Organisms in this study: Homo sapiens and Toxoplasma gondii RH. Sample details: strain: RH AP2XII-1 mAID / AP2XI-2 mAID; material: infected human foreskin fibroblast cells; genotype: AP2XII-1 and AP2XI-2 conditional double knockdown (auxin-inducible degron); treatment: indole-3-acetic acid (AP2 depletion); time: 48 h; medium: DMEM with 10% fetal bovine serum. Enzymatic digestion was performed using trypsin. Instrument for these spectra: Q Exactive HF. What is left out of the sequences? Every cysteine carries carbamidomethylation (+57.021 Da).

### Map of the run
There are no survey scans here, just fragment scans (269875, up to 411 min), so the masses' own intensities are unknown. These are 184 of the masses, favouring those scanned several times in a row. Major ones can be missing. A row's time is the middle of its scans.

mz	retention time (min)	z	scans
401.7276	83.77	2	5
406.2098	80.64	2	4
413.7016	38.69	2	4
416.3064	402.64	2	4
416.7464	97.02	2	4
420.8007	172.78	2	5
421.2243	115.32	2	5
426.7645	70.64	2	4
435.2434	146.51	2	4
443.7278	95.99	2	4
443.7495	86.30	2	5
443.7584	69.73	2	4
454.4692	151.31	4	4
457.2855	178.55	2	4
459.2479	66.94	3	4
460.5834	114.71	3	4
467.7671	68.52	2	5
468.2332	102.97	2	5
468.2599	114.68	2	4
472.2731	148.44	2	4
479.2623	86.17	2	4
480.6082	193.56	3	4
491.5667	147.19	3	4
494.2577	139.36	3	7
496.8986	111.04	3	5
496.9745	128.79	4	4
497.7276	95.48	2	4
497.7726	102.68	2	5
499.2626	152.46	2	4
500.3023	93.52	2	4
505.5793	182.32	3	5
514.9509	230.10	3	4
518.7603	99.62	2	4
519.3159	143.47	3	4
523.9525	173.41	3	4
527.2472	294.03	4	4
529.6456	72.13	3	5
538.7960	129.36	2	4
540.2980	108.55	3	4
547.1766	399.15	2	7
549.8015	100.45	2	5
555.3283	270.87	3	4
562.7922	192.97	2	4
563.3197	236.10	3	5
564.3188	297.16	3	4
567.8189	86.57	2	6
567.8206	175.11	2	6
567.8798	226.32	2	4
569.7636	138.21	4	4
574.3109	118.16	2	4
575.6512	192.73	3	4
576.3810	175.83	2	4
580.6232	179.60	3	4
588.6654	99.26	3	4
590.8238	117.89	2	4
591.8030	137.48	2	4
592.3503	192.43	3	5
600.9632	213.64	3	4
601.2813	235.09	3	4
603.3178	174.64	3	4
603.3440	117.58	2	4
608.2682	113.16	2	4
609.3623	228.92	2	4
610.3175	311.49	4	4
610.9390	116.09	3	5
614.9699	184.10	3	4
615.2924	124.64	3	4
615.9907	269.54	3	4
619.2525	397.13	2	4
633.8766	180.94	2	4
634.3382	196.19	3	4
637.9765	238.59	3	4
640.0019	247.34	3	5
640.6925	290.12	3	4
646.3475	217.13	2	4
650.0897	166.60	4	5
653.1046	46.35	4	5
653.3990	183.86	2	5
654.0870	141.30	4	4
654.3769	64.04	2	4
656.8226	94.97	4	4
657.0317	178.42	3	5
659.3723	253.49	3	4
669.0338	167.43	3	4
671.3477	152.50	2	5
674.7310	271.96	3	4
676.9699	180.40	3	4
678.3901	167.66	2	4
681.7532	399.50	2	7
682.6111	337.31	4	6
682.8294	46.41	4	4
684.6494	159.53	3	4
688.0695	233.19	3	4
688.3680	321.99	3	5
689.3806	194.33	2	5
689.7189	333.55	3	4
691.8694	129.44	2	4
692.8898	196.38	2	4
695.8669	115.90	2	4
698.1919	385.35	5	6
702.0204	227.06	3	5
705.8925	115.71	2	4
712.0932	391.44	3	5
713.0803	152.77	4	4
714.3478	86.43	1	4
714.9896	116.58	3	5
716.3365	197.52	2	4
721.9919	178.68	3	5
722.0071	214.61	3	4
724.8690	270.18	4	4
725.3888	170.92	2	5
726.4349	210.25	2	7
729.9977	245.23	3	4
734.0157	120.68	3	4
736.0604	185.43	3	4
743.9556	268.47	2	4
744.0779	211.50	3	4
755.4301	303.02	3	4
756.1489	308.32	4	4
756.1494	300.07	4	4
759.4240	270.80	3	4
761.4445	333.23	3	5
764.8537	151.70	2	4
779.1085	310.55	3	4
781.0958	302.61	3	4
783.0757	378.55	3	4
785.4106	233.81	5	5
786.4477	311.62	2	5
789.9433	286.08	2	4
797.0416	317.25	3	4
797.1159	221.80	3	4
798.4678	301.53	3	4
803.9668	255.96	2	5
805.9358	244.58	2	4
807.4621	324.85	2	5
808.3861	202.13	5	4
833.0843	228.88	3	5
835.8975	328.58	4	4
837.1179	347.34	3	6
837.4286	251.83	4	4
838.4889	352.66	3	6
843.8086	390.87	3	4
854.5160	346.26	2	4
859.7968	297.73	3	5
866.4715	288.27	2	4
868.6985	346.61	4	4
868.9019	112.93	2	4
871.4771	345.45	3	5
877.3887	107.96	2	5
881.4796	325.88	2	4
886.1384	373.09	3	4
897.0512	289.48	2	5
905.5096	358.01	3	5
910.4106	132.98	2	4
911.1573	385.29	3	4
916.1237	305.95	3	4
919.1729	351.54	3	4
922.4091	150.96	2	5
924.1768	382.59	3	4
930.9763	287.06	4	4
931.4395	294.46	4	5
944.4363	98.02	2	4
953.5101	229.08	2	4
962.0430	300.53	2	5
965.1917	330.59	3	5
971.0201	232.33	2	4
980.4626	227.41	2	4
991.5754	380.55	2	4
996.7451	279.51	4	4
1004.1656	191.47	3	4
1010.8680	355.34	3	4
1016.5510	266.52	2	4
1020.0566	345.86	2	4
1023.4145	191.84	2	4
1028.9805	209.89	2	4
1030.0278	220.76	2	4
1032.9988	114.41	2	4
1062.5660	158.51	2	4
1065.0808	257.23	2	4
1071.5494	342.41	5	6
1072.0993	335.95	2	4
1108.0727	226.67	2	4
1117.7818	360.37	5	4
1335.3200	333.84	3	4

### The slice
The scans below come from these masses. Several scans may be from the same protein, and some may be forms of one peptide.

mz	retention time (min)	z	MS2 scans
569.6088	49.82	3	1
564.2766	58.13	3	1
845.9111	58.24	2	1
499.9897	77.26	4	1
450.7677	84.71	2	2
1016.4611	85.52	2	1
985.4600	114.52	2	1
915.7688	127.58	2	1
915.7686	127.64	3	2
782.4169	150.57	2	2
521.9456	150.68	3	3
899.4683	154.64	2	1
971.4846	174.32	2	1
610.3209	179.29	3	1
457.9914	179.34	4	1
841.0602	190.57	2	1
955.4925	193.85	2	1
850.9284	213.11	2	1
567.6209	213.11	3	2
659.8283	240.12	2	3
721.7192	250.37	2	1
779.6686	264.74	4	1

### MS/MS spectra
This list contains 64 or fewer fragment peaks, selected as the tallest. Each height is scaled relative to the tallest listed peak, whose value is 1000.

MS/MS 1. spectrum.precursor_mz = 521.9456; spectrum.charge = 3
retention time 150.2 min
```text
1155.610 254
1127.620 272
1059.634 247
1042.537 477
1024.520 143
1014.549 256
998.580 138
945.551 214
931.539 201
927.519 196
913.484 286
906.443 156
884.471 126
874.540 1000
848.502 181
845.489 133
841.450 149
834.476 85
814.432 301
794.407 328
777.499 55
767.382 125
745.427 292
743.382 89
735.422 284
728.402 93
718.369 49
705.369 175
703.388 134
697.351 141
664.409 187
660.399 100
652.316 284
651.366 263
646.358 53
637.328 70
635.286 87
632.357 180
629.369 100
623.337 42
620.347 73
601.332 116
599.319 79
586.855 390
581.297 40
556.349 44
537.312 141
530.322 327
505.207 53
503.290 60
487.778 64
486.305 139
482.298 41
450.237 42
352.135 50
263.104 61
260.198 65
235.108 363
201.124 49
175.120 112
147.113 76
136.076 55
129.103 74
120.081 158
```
Leading candidate: DFEVVDRFPGAALK
Conf.: 90%
Protein: isoleucine--tRNA ligase (TGRH88_023010, A0A7J6KGE0, Toxoplasma gondii)
Ions assigned: 120.081 is Imm-F, 129.103 is y1-H2O, 147.113 is y1, 235.108 is a2, 260.198 is y2, 263.104 is b2, 487.778 is y9++, 537.312 is y10++, 556.349 is y6, 651.366 is y12++

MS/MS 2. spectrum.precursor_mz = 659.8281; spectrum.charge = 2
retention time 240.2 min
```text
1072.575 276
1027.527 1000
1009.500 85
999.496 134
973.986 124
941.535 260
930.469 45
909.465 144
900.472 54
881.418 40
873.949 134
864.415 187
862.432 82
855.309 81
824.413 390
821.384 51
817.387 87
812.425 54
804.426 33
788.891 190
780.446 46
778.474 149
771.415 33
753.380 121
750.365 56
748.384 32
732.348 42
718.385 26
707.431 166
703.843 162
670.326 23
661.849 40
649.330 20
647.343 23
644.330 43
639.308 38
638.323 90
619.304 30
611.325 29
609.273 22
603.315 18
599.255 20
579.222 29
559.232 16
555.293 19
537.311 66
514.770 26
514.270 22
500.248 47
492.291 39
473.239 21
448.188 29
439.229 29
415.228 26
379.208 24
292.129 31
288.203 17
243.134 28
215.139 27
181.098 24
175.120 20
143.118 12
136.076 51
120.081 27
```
Leading candidate: YQPLFDFFNK
Conf.: 99%
Protein: isoleucine--tRNA ligase (TGRH88_023010, A0A7J6KGE0, Toxoplasma gondii)
Ions assigned: 120.081 is Imm-F, 136.076 is Imm-Y, 292.129 is b2, 473.239 is internal-PLFD, 514.270 is y8++, 514.770 is y8++ isotope, 555.293 is y4, 649.330 is b5, 670.326 is y5, 817.387 is y6, 930.469 is y7, 1009.500 is y8-H2O, 1027.527 is y8

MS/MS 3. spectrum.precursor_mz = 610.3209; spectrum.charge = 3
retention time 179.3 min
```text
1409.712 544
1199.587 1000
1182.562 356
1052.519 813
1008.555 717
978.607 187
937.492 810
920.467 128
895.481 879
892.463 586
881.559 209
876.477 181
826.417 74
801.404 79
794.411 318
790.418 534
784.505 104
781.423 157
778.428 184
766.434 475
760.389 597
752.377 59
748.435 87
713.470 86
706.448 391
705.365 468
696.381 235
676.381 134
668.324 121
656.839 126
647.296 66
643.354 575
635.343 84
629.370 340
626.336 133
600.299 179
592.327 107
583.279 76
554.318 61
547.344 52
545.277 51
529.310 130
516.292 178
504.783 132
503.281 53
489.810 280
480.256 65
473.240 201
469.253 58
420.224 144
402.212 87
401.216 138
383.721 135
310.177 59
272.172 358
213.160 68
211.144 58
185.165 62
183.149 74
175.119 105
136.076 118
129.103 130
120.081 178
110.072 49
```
Leading candidate: KYQPLFDFFNKEPR
Conf.: 99%
Protein: isoleucine--tRNA ligase (TGRH88_023010, A0A7J6KGE0, Toxoplasma gondii)
Ions assigned: 120.081 is Imm-F, 136.076 is Imm-Y, 175.119 is y1, 183.149 is internal-PL-CO, 211.144 is internal-PL, 272.172 is y2, 401.216 is y3, 402.212 is b3-H2O, 420.224 is b3, 469.253 is y7++, 473.240 is internal-PLFD, 529.310 is y4, 600.299 is y9++, 643.354 is y5, 656.839 is y10++, 705.365 is y11++, 790.418 is y6, 892.463 is b7, 920.467 is y7-NH3, 937.492 is y7, 1052.519 is y8, 1182.562 is y9-NH3, 1199.587 is y9, 1409.712 is y11

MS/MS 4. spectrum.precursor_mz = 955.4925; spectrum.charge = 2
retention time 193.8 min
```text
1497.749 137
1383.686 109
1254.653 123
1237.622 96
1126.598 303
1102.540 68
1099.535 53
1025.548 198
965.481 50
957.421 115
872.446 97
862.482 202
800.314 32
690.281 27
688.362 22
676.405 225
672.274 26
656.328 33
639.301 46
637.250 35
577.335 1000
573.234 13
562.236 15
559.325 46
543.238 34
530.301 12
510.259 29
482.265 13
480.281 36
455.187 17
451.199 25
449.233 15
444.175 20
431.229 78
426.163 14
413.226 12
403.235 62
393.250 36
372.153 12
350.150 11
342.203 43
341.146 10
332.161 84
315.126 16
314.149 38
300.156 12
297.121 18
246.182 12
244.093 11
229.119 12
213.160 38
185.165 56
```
Leading candidate: LVEANEQTYWVPSFVK
Conf.: 99%
Protein: isoleucine--tRNA ligase (TGRH88_023010, A0A7J6KGE0, Toxoplasma gondii)
Ions assigned: 185.165 is a2, 213.160 is b2, 229.119 is internal-VE, 244.093 is internal-NE, 246.182 is y2, 300.156 is internal-VEA, 314.149 is internal-PSF-H2O, 332.161 is internal-PSF, 342.203 is b3, 350.150 is internal-YW, 372.153 is internal-NEQ, 393.250 is y3, 431.229 is internal-VPSF, 444.175 is internal-EANE, 451.199 is internal-TYW, 480.281 is y4, 510.259 is b5-NH3, 559.325 is y5-H2O, 577.335 is y5, 639.301 is b6-NH3, 656.328 is b6, 676.405 is y6, 862.482 is y7, 1025.548 is y8, 1126.598 is y9, 1237.622 is y10-NH3, 1254.653 is y10, 1383.686 is y11, 1497.749 is y12

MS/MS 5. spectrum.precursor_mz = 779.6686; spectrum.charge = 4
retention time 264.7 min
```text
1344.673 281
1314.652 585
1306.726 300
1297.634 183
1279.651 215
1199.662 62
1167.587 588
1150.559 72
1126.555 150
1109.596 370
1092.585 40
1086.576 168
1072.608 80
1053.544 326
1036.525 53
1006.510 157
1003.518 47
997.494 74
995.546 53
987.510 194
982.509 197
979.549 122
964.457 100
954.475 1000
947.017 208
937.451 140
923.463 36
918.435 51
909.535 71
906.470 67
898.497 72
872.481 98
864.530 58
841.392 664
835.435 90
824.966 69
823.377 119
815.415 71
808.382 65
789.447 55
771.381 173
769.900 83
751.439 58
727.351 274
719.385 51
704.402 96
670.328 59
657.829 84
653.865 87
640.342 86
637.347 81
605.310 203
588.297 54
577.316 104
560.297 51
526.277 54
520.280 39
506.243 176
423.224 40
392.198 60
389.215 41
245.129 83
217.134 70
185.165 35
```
Leading candidate: GKPIFTFYDGPPFATGLPHYGHILAGTIK
Conf.: 90%
Protein: isoleucine--tRNA ligase (TGRH88_023010, A0A7J6KGE0, Toxoplasma gondii)
Ions assigned: 653.865 is y12++, 769.900 is b14++, 789.447 is y15++, 824.966 is y16++, 898.497 is y17++, 909.535 is y9, 947.017 is y18++, 995.546 is y19++, 1072.608 is y10, 1126.555 is b10, 1306.726 is y12
Apparently also in the isolation window: VELVNDGPVTILVDSTQAQLPK, charge 3, m/z 779.43; its peaks: 872.481 is y8, 987.510 is y9, 1086.576 is y10, 1199.662 is y11

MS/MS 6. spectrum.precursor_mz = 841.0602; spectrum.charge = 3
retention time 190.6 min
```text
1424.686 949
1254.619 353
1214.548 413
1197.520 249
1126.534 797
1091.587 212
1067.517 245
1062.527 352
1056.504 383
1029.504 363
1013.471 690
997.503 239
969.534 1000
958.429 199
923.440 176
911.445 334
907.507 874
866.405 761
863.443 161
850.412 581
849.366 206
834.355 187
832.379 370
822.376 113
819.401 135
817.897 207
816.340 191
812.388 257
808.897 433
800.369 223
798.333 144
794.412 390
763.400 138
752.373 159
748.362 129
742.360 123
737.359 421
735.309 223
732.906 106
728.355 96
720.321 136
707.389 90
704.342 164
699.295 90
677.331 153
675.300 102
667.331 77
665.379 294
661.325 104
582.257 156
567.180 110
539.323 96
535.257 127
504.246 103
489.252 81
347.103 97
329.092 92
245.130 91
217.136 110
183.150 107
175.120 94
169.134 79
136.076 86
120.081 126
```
Leading candidate: IMPFSTACSTPLSNFEANQNYK picked at isotope +1
Conf.: 90%
Protein: isoleucine--tRNA ligase (TGRH88_023010, A0A7J6KGE0, Toxoplasma gondii)
Ions assigned: 120.081 is Imm-F, 136.076 is Imm-Y, 217.136 is a2, 245.130 is b2, 489.252 is b4, 504.246 is internal-PFSTA, 535.257 is y4-NH3, 677.331 is b6, 704.342 is y12-NH3++, 720.321 is y6-NH3, 737.359 is y6, 748.362 is b7, 849.366 is y7-NH3, 866.405 is y7, 1013.471 is y8, 1197.520 is y10-NH3, 1214.548 is y10, 1424.686 is y12

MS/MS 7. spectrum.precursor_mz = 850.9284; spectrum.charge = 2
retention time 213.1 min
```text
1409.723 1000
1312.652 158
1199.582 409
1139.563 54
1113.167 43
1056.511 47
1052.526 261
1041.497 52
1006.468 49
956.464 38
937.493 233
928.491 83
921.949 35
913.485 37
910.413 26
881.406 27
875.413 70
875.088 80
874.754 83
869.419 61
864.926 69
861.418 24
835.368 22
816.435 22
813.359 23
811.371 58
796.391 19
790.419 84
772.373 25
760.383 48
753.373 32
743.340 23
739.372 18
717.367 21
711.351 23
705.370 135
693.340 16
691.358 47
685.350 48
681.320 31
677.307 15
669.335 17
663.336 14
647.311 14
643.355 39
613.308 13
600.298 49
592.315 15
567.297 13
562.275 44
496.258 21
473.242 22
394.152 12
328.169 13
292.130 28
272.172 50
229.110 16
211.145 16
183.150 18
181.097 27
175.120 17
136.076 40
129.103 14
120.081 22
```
Against scan 3, this peptide measures about 128.10 Da lighter. The peaks in common include that scan's y5, y6, y7, y8, y9, y9++, y11 and y11++. Moved by the same mass: scan 3's b3 to 292.130 (b2 here).
Leading candidate: YQPLFDFFNKEPR
Conf.: 99%
Protein: isoleucine--tRNA ligase (TGRH88_023010, A0A7J6KGE0, Toxoplasma gondii)
Ions assigned: 120.081 is Imm-F, 136.076 is Imm-Y, 175.120 is y1, 183.150 is internal-PL-CO, 211.145 is internal-PL, 272.172 is y2, 292.130 is b2, 473.242 is internal-PLFD, 600.298 is y9++, 643.355 is y5, 705.370 is y11++, 760.383 is y12-H2O++, 790.419 is y6, 937.493 is y7, 1052.526 is y8, 1199.582 is y9, 1409.723 is y11

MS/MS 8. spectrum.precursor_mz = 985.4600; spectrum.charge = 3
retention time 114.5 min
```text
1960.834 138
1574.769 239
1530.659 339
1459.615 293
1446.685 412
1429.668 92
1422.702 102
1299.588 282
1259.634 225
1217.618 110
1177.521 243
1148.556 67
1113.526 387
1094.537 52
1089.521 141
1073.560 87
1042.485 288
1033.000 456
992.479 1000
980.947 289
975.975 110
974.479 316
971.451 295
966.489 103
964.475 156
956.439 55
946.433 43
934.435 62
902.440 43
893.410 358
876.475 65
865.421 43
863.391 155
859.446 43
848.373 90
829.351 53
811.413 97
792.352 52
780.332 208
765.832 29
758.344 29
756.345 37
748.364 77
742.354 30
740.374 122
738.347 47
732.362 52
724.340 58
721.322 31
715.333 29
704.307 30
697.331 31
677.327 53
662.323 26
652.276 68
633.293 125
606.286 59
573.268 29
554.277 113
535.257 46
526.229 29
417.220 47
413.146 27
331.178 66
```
Leading candidate: unidentified

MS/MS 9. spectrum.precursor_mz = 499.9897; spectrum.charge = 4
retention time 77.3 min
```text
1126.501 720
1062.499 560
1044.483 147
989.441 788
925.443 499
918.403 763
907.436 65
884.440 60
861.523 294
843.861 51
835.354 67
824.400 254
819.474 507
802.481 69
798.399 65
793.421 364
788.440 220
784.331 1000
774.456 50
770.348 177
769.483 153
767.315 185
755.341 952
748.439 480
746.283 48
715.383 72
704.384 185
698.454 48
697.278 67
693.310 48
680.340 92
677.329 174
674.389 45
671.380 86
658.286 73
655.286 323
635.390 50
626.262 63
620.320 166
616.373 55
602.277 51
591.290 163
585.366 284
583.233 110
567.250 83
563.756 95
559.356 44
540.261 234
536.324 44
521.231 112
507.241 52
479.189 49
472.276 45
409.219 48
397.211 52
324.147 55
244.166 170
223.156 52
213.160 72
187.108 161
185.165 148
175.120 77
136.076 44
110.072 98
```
Leading candidate: LVVNADCVHAYPHCWR
Conf.: 99%
Protein: isoleucine--tRNA ligase (TGRH88_023010, A0A7J6KGE0, Toxoplasma gondii)
Ions assigned: 110.072 is Imm-H, 136.076 is Imm-Y, 175.120 is y1, 185.165 is a2, 213.160 is b2, 521.231 is y3, 540.261 is b10++, 563.756 is y8++, 658.286 is y4, 693.310 is y10++, 755.341 is y5, 918.403 is y6, 989.441 is y7, 1062.499 is b10-NH3, 1126.501 is y8

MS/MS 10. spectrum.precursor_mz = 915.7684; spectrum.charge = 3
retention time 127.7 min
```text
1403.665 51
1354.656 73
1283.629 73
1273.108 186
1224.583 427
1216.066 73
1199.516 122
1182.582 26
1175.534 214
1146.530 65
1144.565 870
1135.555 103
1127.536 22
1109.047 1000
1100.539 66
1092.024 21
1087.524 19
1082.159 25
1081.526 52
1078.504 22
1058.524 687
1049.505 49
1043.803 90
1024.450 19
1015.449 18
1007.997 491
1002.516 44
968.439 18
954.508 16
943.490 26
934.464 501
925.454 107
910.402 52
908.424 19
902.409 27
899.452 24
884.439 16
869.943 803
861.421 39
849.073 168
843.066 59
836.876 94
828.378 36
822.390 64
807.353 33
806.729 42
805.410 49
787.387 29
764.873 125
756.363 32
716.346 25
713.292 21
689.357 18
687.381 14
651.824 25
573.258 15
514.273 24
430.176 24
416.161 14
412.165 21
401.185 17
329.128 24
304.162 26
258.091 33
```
Leading candidate: (ac)-ASPCATTFEPLPERPDFPKEEER
Conf.: 99%
Protein: isoleucine--tRNA ligase (TGRH88_023010, A0A7J6KGE0, Toxoplasma gondii)
Ions assigned: 258.091 is internal-PC, 304.162 is y2, 329.128 is internal-PCA, 416.161 is internal-SPCA, 430.176 is internal-PCAT, 651.824 is y10++, 713.292 is b7-H2O, 716.346 is y11++, 756.363 is y12-NH3++, 764.873 is y12++, 787.387 is y6, 849.073 is y21+++, 861.421 is y14-NH3++, 869.943 is y14++, 925.454 is y15-H2O++, 934.464 is y7, 1007.997 is y16++, 1058.524 is y17++, 1100.539 is y18-NH3++, 1109.047 is y18++, 1135.555 is y19-H2O++, 1144.565 is y19++, 1216.066 is y20-NH3++, 1224.583 is y20++, 1273.108 is y21++

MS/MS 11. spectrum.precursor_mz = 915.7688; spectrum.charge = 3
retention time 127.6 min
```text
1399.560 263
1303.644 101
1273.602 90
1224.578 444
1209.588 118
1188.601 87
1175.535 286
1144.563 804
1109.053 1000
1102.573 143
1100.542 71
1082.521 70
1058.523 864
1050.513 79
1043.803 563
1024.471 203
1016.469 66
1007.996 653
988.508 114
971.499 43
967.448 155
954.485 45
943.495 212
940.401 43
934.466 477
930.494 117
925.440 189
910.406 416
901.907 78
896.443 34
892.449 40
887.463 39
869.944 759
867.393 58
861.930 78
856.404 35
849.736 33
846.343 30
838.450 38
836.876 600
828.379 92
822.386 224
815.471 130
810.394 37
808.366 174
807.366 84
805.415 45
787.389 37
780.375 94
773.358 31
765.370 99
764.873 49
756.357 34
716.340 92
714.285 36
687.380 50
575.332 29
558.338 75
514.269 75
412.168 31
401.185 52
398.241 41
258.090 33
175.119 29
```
The same precursor as scan 10 and at about the same time. Recurring here: that scan's y11++, y12++, y14++, y16++, y17++, y18++, y19++ and y20++.
Leading candidate: (ac)-ASPCATTFEPLPERPDFPKEEER
Conf.: 99%
Protein: isoleucine--tRNA ligase (TGRH88_023010, A0A7J6KGE0, Toxoplasma gondii)
Ions assigned: 175.119 is y1, 258.090 is internal-PC, 716.340 is y11++, 756.357 is y12-NH3++, 764.873 is y12++, 787.389 is y6, 869.944 is y14++, 934.466 is y7, 1007.996 is y16++, 1058.523 is y17++, 1100.542 is y18-NH3++, 1109.053 is y18++, 1144.563 is y19++, 1224.578 is y20++

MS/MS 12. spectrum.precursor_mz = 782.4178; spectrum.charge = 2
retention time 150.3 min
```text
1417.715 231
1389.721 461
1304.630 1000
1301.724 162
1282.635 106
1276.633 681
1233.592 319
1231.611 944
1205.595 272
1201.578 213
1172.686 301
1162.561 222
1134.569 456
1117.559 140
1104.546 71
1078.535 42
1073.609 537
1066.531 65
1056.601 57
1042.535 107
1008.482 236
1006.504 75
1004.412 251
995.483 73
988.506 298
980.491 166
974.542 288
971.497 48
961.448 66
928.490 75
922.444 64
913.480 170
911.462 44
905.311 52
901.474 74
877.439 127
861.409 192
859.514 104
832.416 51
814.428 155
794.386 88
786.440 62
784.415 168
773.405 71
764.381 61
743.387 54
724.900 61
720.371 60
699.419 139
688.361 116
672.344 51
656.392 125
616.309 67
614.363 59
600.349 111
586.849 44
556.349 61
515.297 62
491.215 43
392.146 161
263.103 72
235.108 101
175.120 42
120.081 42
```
Leading candidate: DFEVVDRFPGAALK
Conf.: 99%
Protein: isoleucine--tRNA ligase (TGRH88_023010, A0A7J6KGE0, Toxoplasma gondii)
Ions assigned: 120.081 is Imm-F, 235.108 is a2, 263.103 is b2, 392.146 is b3, 491.215 is b4, 556.349 is y6, 586.849 is y11++, 724.900 is y13++, 773.405 is precursor-H2O++, 859.514 is y8, 861.409 is b7, 974.542 is y9, 980.491 is a8, 1008.482 is b8, 1073.609 is y10, 1162.561 is b10, 1172.686 is y11, 1205.595 is a11, 1233.592 is b11, 1276.633 is a12, 1301.724 is y12, 1304.630 is b12, 1389.721 is a13, 1417.715 is b13

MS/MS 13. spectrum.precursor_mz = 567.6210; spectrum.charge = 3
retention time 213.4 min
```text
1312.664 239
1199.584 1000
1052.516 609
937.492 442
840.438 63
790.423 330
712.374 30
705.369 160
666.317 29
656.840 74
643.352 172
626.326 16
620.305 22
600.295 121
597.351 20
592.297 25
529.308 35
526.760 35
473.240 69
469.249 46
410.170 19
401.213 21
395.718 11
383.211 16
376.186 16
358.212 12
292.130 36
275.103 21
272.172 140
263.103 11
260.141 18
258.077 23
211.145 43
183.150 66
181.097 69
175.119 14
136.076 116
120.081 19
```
The same neutral mass as scan 7, in a different charge state and at about the same time. The peaks in common include scan 7's y2, y5, y6, y7, y8, y9, y9++ and y11++.
Leading candidate: YQPLFDFFNKEPR
Conf.: 99%
Protein: isoleucine--tRNA ligase (TGRH88_023010, A0A7J6KGE0, Toxoplasma gondii)
Ions assigned: 120.081 is Imm-F, 136.076 is Imm-Y, 175.119 is y1, 183.150 is internal-PL-CO, 211.145 is internal-PL, 263.103 is internal-FD, 272.172 is y2, 275.103 is b2-NH3, 292.130 is b2, 358.212 is internal-PLF, 376.186 is internal-LFD, 395.718 is y6++, 401.213 is y3, 410.170 is internal-FDF, 469.249 is y7++, 473.240 is internal-PLFD, 526.760 is y8++, 529.308 is y4, 600.295 is y9++, 620.305 is internal-PLFDF, 626.326 is y5-NH3, 643.352 is y5, 656.840 is y10++, 705.369 is y11++, 790.423 is y6, 937.492 is y7, 1052.516 is y8, 1199.584 is y9, 1312.664 is y10

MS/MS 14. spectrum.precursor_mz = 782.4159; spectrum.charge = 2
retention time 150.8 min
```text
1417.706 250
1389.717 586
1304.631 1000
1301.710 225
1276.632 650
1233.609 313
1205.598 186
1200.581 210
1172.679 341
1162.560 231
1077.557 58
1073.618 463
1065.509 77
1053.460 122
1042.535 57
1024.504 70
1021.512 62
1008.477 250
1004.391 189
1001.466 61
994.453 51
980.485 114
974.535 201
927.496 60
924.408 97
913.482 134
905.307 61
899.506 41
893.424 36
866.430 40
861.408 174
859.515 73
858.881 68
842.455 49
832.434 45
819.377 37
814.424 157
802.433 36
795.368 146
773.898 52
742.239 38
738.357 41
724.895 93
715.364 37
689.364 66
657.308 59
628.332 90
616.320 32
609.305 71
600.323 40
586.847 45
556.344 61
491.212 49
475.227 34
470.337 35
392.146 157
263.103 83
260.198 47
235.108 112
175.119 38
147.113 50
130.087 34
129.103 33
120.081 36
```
The same neutral mass as scan 1, in a different charge state. Shared peaks include that scan's b2, y1, y2 and y6.
Leading candidate: DFEVVDRFPGAALK
Conf.: 99%
Protein: isoleucine--tRNA ligase (TGRH88_023010, A0A7J6KGE0, Toxoplasma gondii)
Ions assigned: 120.081 is Imm-F, 129.103 is y1-H2O, 130.087 is y1-NH3, 147.113 is y1, 235.108 is a2, 260.198 is y2, 263.103 is b2, 392.146 is b3, 491.212 is b4, 556.344 is y6, 586.847 is y11++, 724.895 is y13++, 773.898 is precursor-NH3++, 859.515 is y8, 861.408 is b7, 974.535 is y9, 980.485 is a8, 1008.477 is b8, 1073.618 is y10, 1162.560 is b10, 1172.679 is y11, 1205.598 is a11, 1233.609 is b11, 1276.632 is a12, 1301.710 is y12, 1304.631 is b12, 1389.717 is a13, 1417.706 is b13

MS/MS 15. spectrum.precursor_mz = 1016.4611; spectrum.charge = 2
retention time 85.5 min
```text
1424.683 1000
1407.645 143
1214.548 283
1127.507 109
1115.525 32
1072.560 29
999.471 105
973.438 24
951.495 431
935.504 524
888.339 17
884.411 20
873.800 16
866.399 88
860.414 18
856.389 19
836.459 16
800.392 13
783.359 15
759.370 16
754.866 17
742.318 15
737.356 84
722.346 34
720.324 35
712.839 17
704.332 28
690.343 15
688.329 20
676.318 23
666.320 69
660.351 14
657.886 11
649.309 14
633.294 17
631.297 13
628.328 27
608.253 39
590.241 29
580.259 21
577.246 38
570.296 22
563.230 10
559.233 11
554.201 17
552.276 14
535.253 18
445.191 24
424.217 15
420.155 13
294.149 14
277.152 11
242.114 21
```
Leading candidate: STACSTPLSNFEANQNYK
Conf.: 99%
Protein: isoleucine--tRNA ligase (TGRH88_023010, A0A7J6KGE0, Toxoplasma gondii)
Ions assigned: 242.114 is b3-H2O, 420.155 is b4, 424.217 is y3, 535.253 is y4-NH3, 552.276 is y4, 666.320 is y5, 688.329 is internal-PLSNFE, 704.332 is y12-NH3++, 712.839 is y12++, 720.324 is y6-NH3, 737.356 is y6, 866.399 is y7, 1127.507 is y9, 1214.548 is y10, 1407.645 is y12-NH3, 1424.683 is y12

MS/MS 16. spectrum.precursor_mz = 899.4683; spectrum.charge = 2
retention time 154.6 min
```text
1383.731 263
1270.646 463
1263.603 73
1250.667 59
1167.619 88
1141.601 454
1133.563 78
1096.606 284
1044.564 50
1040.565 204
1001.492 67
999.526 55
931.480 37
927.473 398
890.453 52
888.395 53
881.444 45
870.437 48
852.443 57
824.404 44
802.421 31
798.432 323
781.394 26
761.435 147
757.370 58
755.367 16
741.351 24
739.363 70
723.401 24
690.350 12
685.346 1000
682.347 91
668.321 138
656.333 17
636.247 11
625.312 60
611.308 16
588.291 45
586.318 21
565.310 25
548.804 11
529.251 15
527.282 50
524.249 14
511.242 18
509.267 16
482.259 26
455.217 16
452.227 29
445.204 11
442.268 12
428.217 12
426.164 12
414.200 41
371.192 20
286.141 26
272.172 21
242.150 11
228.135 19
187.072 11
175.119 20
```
Leading candidate: unidentified
Seems to contain ions of: DAVQLETLELPPGCVR, charge 2, m/z 898.97; its peaks: 175.119 is y1, 187.072 is b2, 286.141 is b3, 414.200 is b4, 527.282 is b5, 588.291 is y5, 685.346 is y6, 757.370 is b7, 798.432 is y7, 927.473 is y8, 1141.601 is y10, 1270.646 is y11, 1383.731 is y12

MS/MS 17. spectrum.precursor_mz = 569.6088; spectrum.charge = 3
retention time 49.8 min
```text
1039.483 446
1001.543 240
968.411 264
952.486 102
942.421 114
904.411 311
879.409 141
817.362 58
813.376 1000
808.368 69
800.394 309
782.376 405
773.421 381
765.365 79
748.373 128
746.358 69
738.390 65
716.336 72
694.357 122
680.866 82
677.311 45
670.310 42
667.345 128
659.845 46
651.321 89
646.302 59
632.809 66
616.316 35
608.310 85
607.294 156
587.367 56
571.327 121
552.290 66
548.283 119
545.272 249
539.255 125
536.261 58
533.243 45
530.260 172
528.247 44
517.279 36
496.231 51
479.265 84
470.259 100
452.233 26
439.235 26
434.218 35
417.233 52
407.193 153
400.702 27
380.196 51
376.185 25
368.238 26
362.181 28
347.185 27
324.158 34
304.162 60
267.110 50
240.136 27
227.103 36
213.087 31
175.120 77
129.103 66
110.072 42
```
Leading candidate: HEIVEM(ox)GIDKYNDK
Conf.: 99%
Protein: isoleucine--tRNA ligase (TGRH88_023010, A0A7J6KGE0, Toxoplasma gondii)
Ions assigned: 110.072 is Imm-H, 129.103 is y1-H2O, 240.136 is b4++, 267.110 is b2, 362.181 is b3-H2O, 376.185 is y3, 380.196 is b3, 479.265 is b4, 539.255 is y4, 608.310 is b5, 667.345 is y5, 748.373 is b7-CH4SO, 782.376 is y6, 952.486 is y8

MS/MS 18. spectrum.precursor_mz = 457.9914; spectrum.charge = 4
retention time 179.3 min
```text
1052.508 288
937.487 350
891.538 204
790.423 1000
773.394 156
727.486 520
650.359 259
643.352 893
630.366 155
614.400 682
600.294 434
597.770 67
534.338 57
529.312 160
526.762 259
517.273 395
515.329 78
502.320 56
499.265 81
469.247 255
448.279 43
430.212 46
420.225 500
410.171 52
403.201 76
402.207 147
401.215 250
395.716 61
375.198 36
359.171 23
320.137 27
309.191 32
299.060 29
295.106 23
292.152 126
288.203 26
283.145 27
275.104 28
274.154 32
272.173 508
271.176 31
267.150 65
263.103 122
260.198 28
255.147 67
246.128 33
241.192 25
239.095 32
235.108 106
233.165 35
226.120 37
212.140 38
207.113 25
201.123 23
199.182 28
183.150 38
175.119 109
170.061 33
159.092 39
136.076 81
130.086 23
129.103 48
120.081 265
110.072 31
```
Same neutral mass as scan 3, at another charge and at about the same time. Shared peaks include that scan's y3, y4, y5, y6, y7, y7++, y8 and y9++.
Leading candidate: KYQPLFDFFNKEPR
Conf.: 99%
Protein: isoleucine--tRNA ligase (TGRH88_023010, A0A7J6KGE0, Toxoplasma gondii)
Ions assigned: 120.081 is Imm-F, 136.076 is Imm-Y, 175.119 is y1, 226.120 is internal-QP, 235.108 is internal-FD-CO, 255.147 is y2-NH3, 263.103 is internal-FD, 272.173 is y2, 274.154 is b2-H2O, 395.716 is y6++, 401.215 is y3, 402.207 is b3-H2O, 403.201 is b3-NH3, 410.171 is internal-FDF, 420.225 is b3, 469.247 is y7++, 499.265 is b4-H2O, 517.273 is b4, 526.762 is y8++, 529.312 is y4, 600.294 is y9++, 630.366 is b5, 643.352 is y5, 773.394 is y6-NH3, 790.423 is y6, 937.487 is y7, 1052.508 is y8

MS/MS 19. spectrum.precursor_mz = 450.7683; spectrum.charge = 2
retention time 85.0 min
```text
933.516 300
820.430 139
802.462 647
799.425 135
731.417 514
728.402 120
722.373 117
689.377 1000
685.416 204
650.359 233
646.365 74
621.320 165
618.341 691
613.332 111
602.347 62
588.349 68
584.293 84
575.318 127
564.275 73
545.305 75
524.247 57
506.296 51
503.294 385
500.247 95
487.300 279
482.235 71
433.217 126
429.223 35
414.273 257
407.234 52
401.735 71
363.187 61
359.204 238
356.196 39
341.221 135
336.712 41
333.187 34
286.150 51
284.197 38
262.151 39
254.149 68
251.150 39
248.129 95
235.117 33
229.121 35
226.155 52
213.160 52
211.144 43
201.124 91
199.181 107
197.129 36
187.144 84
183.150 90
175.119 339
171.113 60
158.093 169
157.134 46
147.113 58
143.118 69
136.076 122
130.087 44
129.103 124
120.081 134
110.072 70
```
Leading candidate: KPSTKPSR
Conf.: 90%
Protein: Uncharacterized protein (TGVEG_211280, V4Z2H8, Toxoplasma gondii)
Ions assigned: 158.093 is y1-NH3, 175.119 is y1, 226.155 is b2, 262.151 is y2, 359.204 is y3, 487.300 is y4, 588.349 is y5

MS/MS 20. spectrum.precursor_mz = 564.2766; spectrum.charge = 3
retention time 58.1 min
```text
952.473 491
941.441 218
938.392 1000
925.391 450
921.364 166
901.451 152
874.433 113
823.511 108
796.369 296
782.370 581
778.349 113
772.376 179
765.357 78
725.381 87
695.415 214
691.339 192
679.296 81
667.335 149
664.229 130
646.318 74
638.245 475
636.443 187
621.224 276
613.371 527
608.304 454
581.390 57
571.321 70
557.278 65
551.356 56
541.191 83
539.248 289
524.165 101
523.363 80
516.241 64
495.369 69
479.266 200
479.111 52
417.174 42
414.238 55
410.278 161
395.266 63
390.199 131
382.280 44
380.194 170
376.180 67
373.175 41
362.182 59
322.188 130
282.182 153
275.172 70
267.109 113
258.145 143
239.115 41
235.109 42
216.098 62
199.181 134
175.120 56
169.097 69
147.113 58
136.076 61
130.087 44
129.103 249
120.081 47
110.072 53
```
Against scan 17, this peptide measures about 16.00 Da lighter. The peaks in common include that scan's b3, b4, b5, y3, y4, y5, y6 and y8.
Leading candidate: HEIVEMGIDKYNDK
Conf.: 99%
Protein: isoleucine--tRNA ligase (TGRH88_023010, A0A7J6KGE0, Toxoplasma gondii)
Ions assigned: 110.072 is Imm-H, 129.103 is y1-H2O, 130.087 is y1-NH3, 136.076 is Imm-Y, 147.113 is y1, 239.115 is a2, 267.109 is b2, 362.182 is b3-H2O, 376.180 is y3, 380.194 is b3, 414.238 is internal-GIDK, 479.266 is b4, 539.248 is y4, 608.304 is b5, 667.335 is y5, 778.349 is b7-H2O, 782.370 is y6, 796.369 is b7, 952.473 is y8

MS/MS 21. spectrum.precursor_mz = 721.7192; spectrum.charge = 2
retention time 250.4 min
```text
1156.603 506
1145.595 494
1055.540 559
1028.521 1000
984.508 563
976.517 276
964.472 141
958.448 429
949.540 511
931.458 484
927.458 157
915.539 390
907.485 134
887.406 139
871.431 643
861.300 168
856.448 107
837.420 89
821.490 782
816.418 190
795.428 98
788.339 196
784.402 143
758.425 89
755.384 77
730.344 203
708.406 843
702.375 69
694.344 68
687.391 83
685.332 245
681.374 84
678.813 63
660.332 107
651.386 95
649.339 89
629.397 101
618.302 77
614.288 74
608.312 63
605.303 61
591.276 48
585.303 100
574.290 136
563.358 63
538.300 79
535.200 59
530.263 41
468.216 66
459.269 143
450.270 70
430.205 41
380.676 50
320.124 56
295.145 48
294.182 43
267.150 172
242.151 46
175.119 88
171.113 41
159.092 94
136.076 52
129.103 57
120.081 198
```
Leading candidate: no peptide assigned

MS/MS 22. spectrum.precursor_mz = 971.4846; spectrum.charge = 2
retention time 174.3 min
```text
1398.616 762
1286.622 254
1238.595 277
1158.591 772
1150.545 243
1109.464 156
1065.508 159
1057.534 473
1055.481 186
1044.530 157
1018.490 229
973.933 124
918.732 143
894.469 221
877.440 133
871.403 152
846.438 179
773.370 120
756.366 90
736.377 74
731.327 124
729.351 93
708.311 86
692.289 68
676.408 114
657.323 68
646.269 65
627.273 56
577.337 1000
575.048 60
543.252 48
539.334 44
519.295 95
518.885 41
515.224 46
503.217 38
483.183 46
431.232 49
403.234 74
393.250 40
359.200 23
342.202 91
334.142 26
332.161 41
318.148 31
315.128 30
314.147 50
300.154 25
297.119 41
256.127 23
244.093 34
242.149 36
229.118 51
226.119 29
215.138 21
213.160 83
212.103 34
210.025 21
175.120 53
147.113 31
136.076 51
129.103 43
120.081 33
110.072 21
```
Compared with scan 4, the neutral mass is about 31.98 Da heavier. The peaks in common include scan 4's b2, b3, y3, y5 and y6. Shifted by that mass: that scan's y7 to 894.469, y8 to 1057.534, y9 to 1158.591, y10 to 1286.622.
Leading candidate: LVEANEQTYW(diox)VPSFVK
Conf.: 90%
Protein: isoleucine--tRNA ligase (TGRH88_023010, A0A7J6KGE0, Toxoplasma gondii)
Ions assigned: 120.081 is Imm-F, 129.103 is y1-H2O, 136.076 is Imm-Y, 147.113 is y1, 213.160 is b2, 229.118 is internal-VE, 244.093 is internal-NE, 297.119 is internal-EAN-H2O, 300.154 is internal-VEA, 315.128 is internal-EAN, 332.161 is internal-PSF, 342.202 is b3, 393.250 is y3, 431.232 is internal-VPSF, 577.337 is y5, 676.408 is y6, 756.366 is y12-H2O++, 877.440 is y7-NH3, 894.469 is y7, 1057.534 is y8, 1158.591 is y9, 1286.622 is y10

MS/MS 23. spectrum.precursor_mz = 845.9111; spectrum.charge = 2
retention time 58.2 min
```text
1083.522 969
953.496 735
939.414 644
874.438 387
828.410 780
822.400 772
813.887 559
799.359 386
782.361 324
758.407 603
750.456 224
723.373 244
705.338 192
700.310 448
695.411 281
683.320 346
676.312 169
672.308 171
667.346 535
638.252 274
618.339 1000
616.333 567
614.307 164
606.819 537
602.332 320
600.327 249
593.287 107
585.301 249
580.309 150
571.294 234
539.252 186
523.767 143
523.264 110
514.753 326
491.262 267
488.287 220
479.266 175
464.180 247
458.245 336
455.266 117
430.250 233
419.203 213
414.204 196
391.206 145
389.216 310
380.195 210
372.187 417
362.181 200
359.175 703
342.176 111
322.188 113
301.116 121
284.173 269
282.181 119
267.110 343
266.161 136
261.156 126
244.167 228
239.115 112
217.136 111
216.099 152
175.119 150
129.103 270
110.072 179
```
The same neutral mass as scan 20, at another charge and at about the same time. Recurring here: that scan's b2, b3, b4, y4, y5 and y6.
Leading candidate: HEIVEMGIDKYNDK
Conf.: 99%
Protein: isoleucine--tRNA ligase (TGRH88_023010, A0A7J6KGE0, Toxoplasma gondii)
Ions assigned: 110.072 is Imm-H, 129.103 is y1-H2O, 239.115 is a2, 267.110 is b2, 362.181 is b3-H2O, 380.195 is b3, 479.266 is b4, 539.252 is y4, 667.346 is y5, 782.361 is y6, 1083.522 is y9

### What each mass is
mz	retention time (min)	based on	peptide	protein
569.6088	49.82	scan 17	HEIVEM(ox)GIDKYNDK	isoleucine--tRNA ligase (A0A7J6KGE0)
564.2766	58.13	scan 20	HEIVEMGIDKYNDK	isoleucine--tRNA ligase (A0A7J6KGE0)
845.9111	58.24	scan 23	HEIVEMGIDKYNDK	isoleucine--tRNA ligase (A0A7J6KGE0)
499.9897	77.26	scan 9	LVVNADCVHAYPHCWR	isoleucine--tRNA ligase (A0A7J6KGE0)
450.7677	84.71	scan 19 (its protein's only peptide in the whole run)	KPSTKPSR	Uncharacterized protein (V4Z2H8) (rests on one peptide)
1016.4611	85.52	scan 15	STACSTPLSNFEANQNYK	isoleucine--tRNA ligase (A0A7J6KGE0)
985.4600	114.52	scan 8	not assigned	-
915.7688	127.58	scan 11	(ac)-ASPCATTFEPLPERPDFPKEEER	isoleucine--tRNA ligase (A0A7J6KGE0)
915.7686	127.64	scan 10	(ac)-ASPCATTFEPLPERPDFPKEEER	isoleucine--tRNA ligase (A0A7J6KGE0)
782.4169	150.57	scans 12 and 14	DFEVVDRFPGAALK	isoleucine--tRNA ligase (A0A7J6KGE0)
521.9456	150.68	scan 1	DFEVVDRFPGAALK	isoleucine--tRNA ligase (A0A7J6KGE0)
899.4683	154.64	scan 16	not assigned	-
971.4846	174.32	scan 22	LVEANEQTYW(diox)VPSFVK	isoleucine--tRNA ligase (A0A7J6KGE0)
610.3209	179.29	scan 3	KYQPLFDFFNKEPR	isoleucine--tRNA ligase (A0A7J6KGE0)
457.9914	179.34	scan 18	KYQPLFDFFNKEPR	isoleucine--tRNA ligase (A0A7J6KGE0)
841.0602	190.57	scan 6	IMPFSTACSTPLSNFEANQNYK picked at isotope +1	isoleucine--tRNA ligase (A0A7J6KGE0)
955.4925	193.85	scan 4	LVEANEQTYWVPSFVK	isoleucine--tRNA ligase (A0A7J6KGE0)
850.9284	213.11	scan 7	YQPLFDFFNKEPR	isoleucine--tRNA ligase (A0A7J6KGE0)
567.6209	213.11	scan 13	YQPLFDFFNKEPR	isoleucine--tRNA ligase (A0A7J6KGE0)
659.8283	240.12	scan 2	YQPLFDFFNK	isoleucine--tRNA ligase (A0A7J6KGE0)
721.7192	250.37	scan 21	not assigned	-
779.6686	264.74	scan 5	GKPIFTFYDGPPFATGLPHYGHILAGTIK	isoleucine--tRNA ligase (A0A7J6KGE0)

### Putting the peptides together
- Scans 1, 2, 3, 4, 5, 6, 7, 9, 10, 11, 12, 13, 14, 15, 17, 18, 20, 22 and 23: 11 peptides of isoleucine--tRNA ligase (TGRH88_023010, A0A7J6KGE0, Toxoplasma gondii). These scans cover residues 141-163, 183-211, 252-265, 324-345, 426-439, 442-455, 551-566 and 590-605 of its 1242 residues.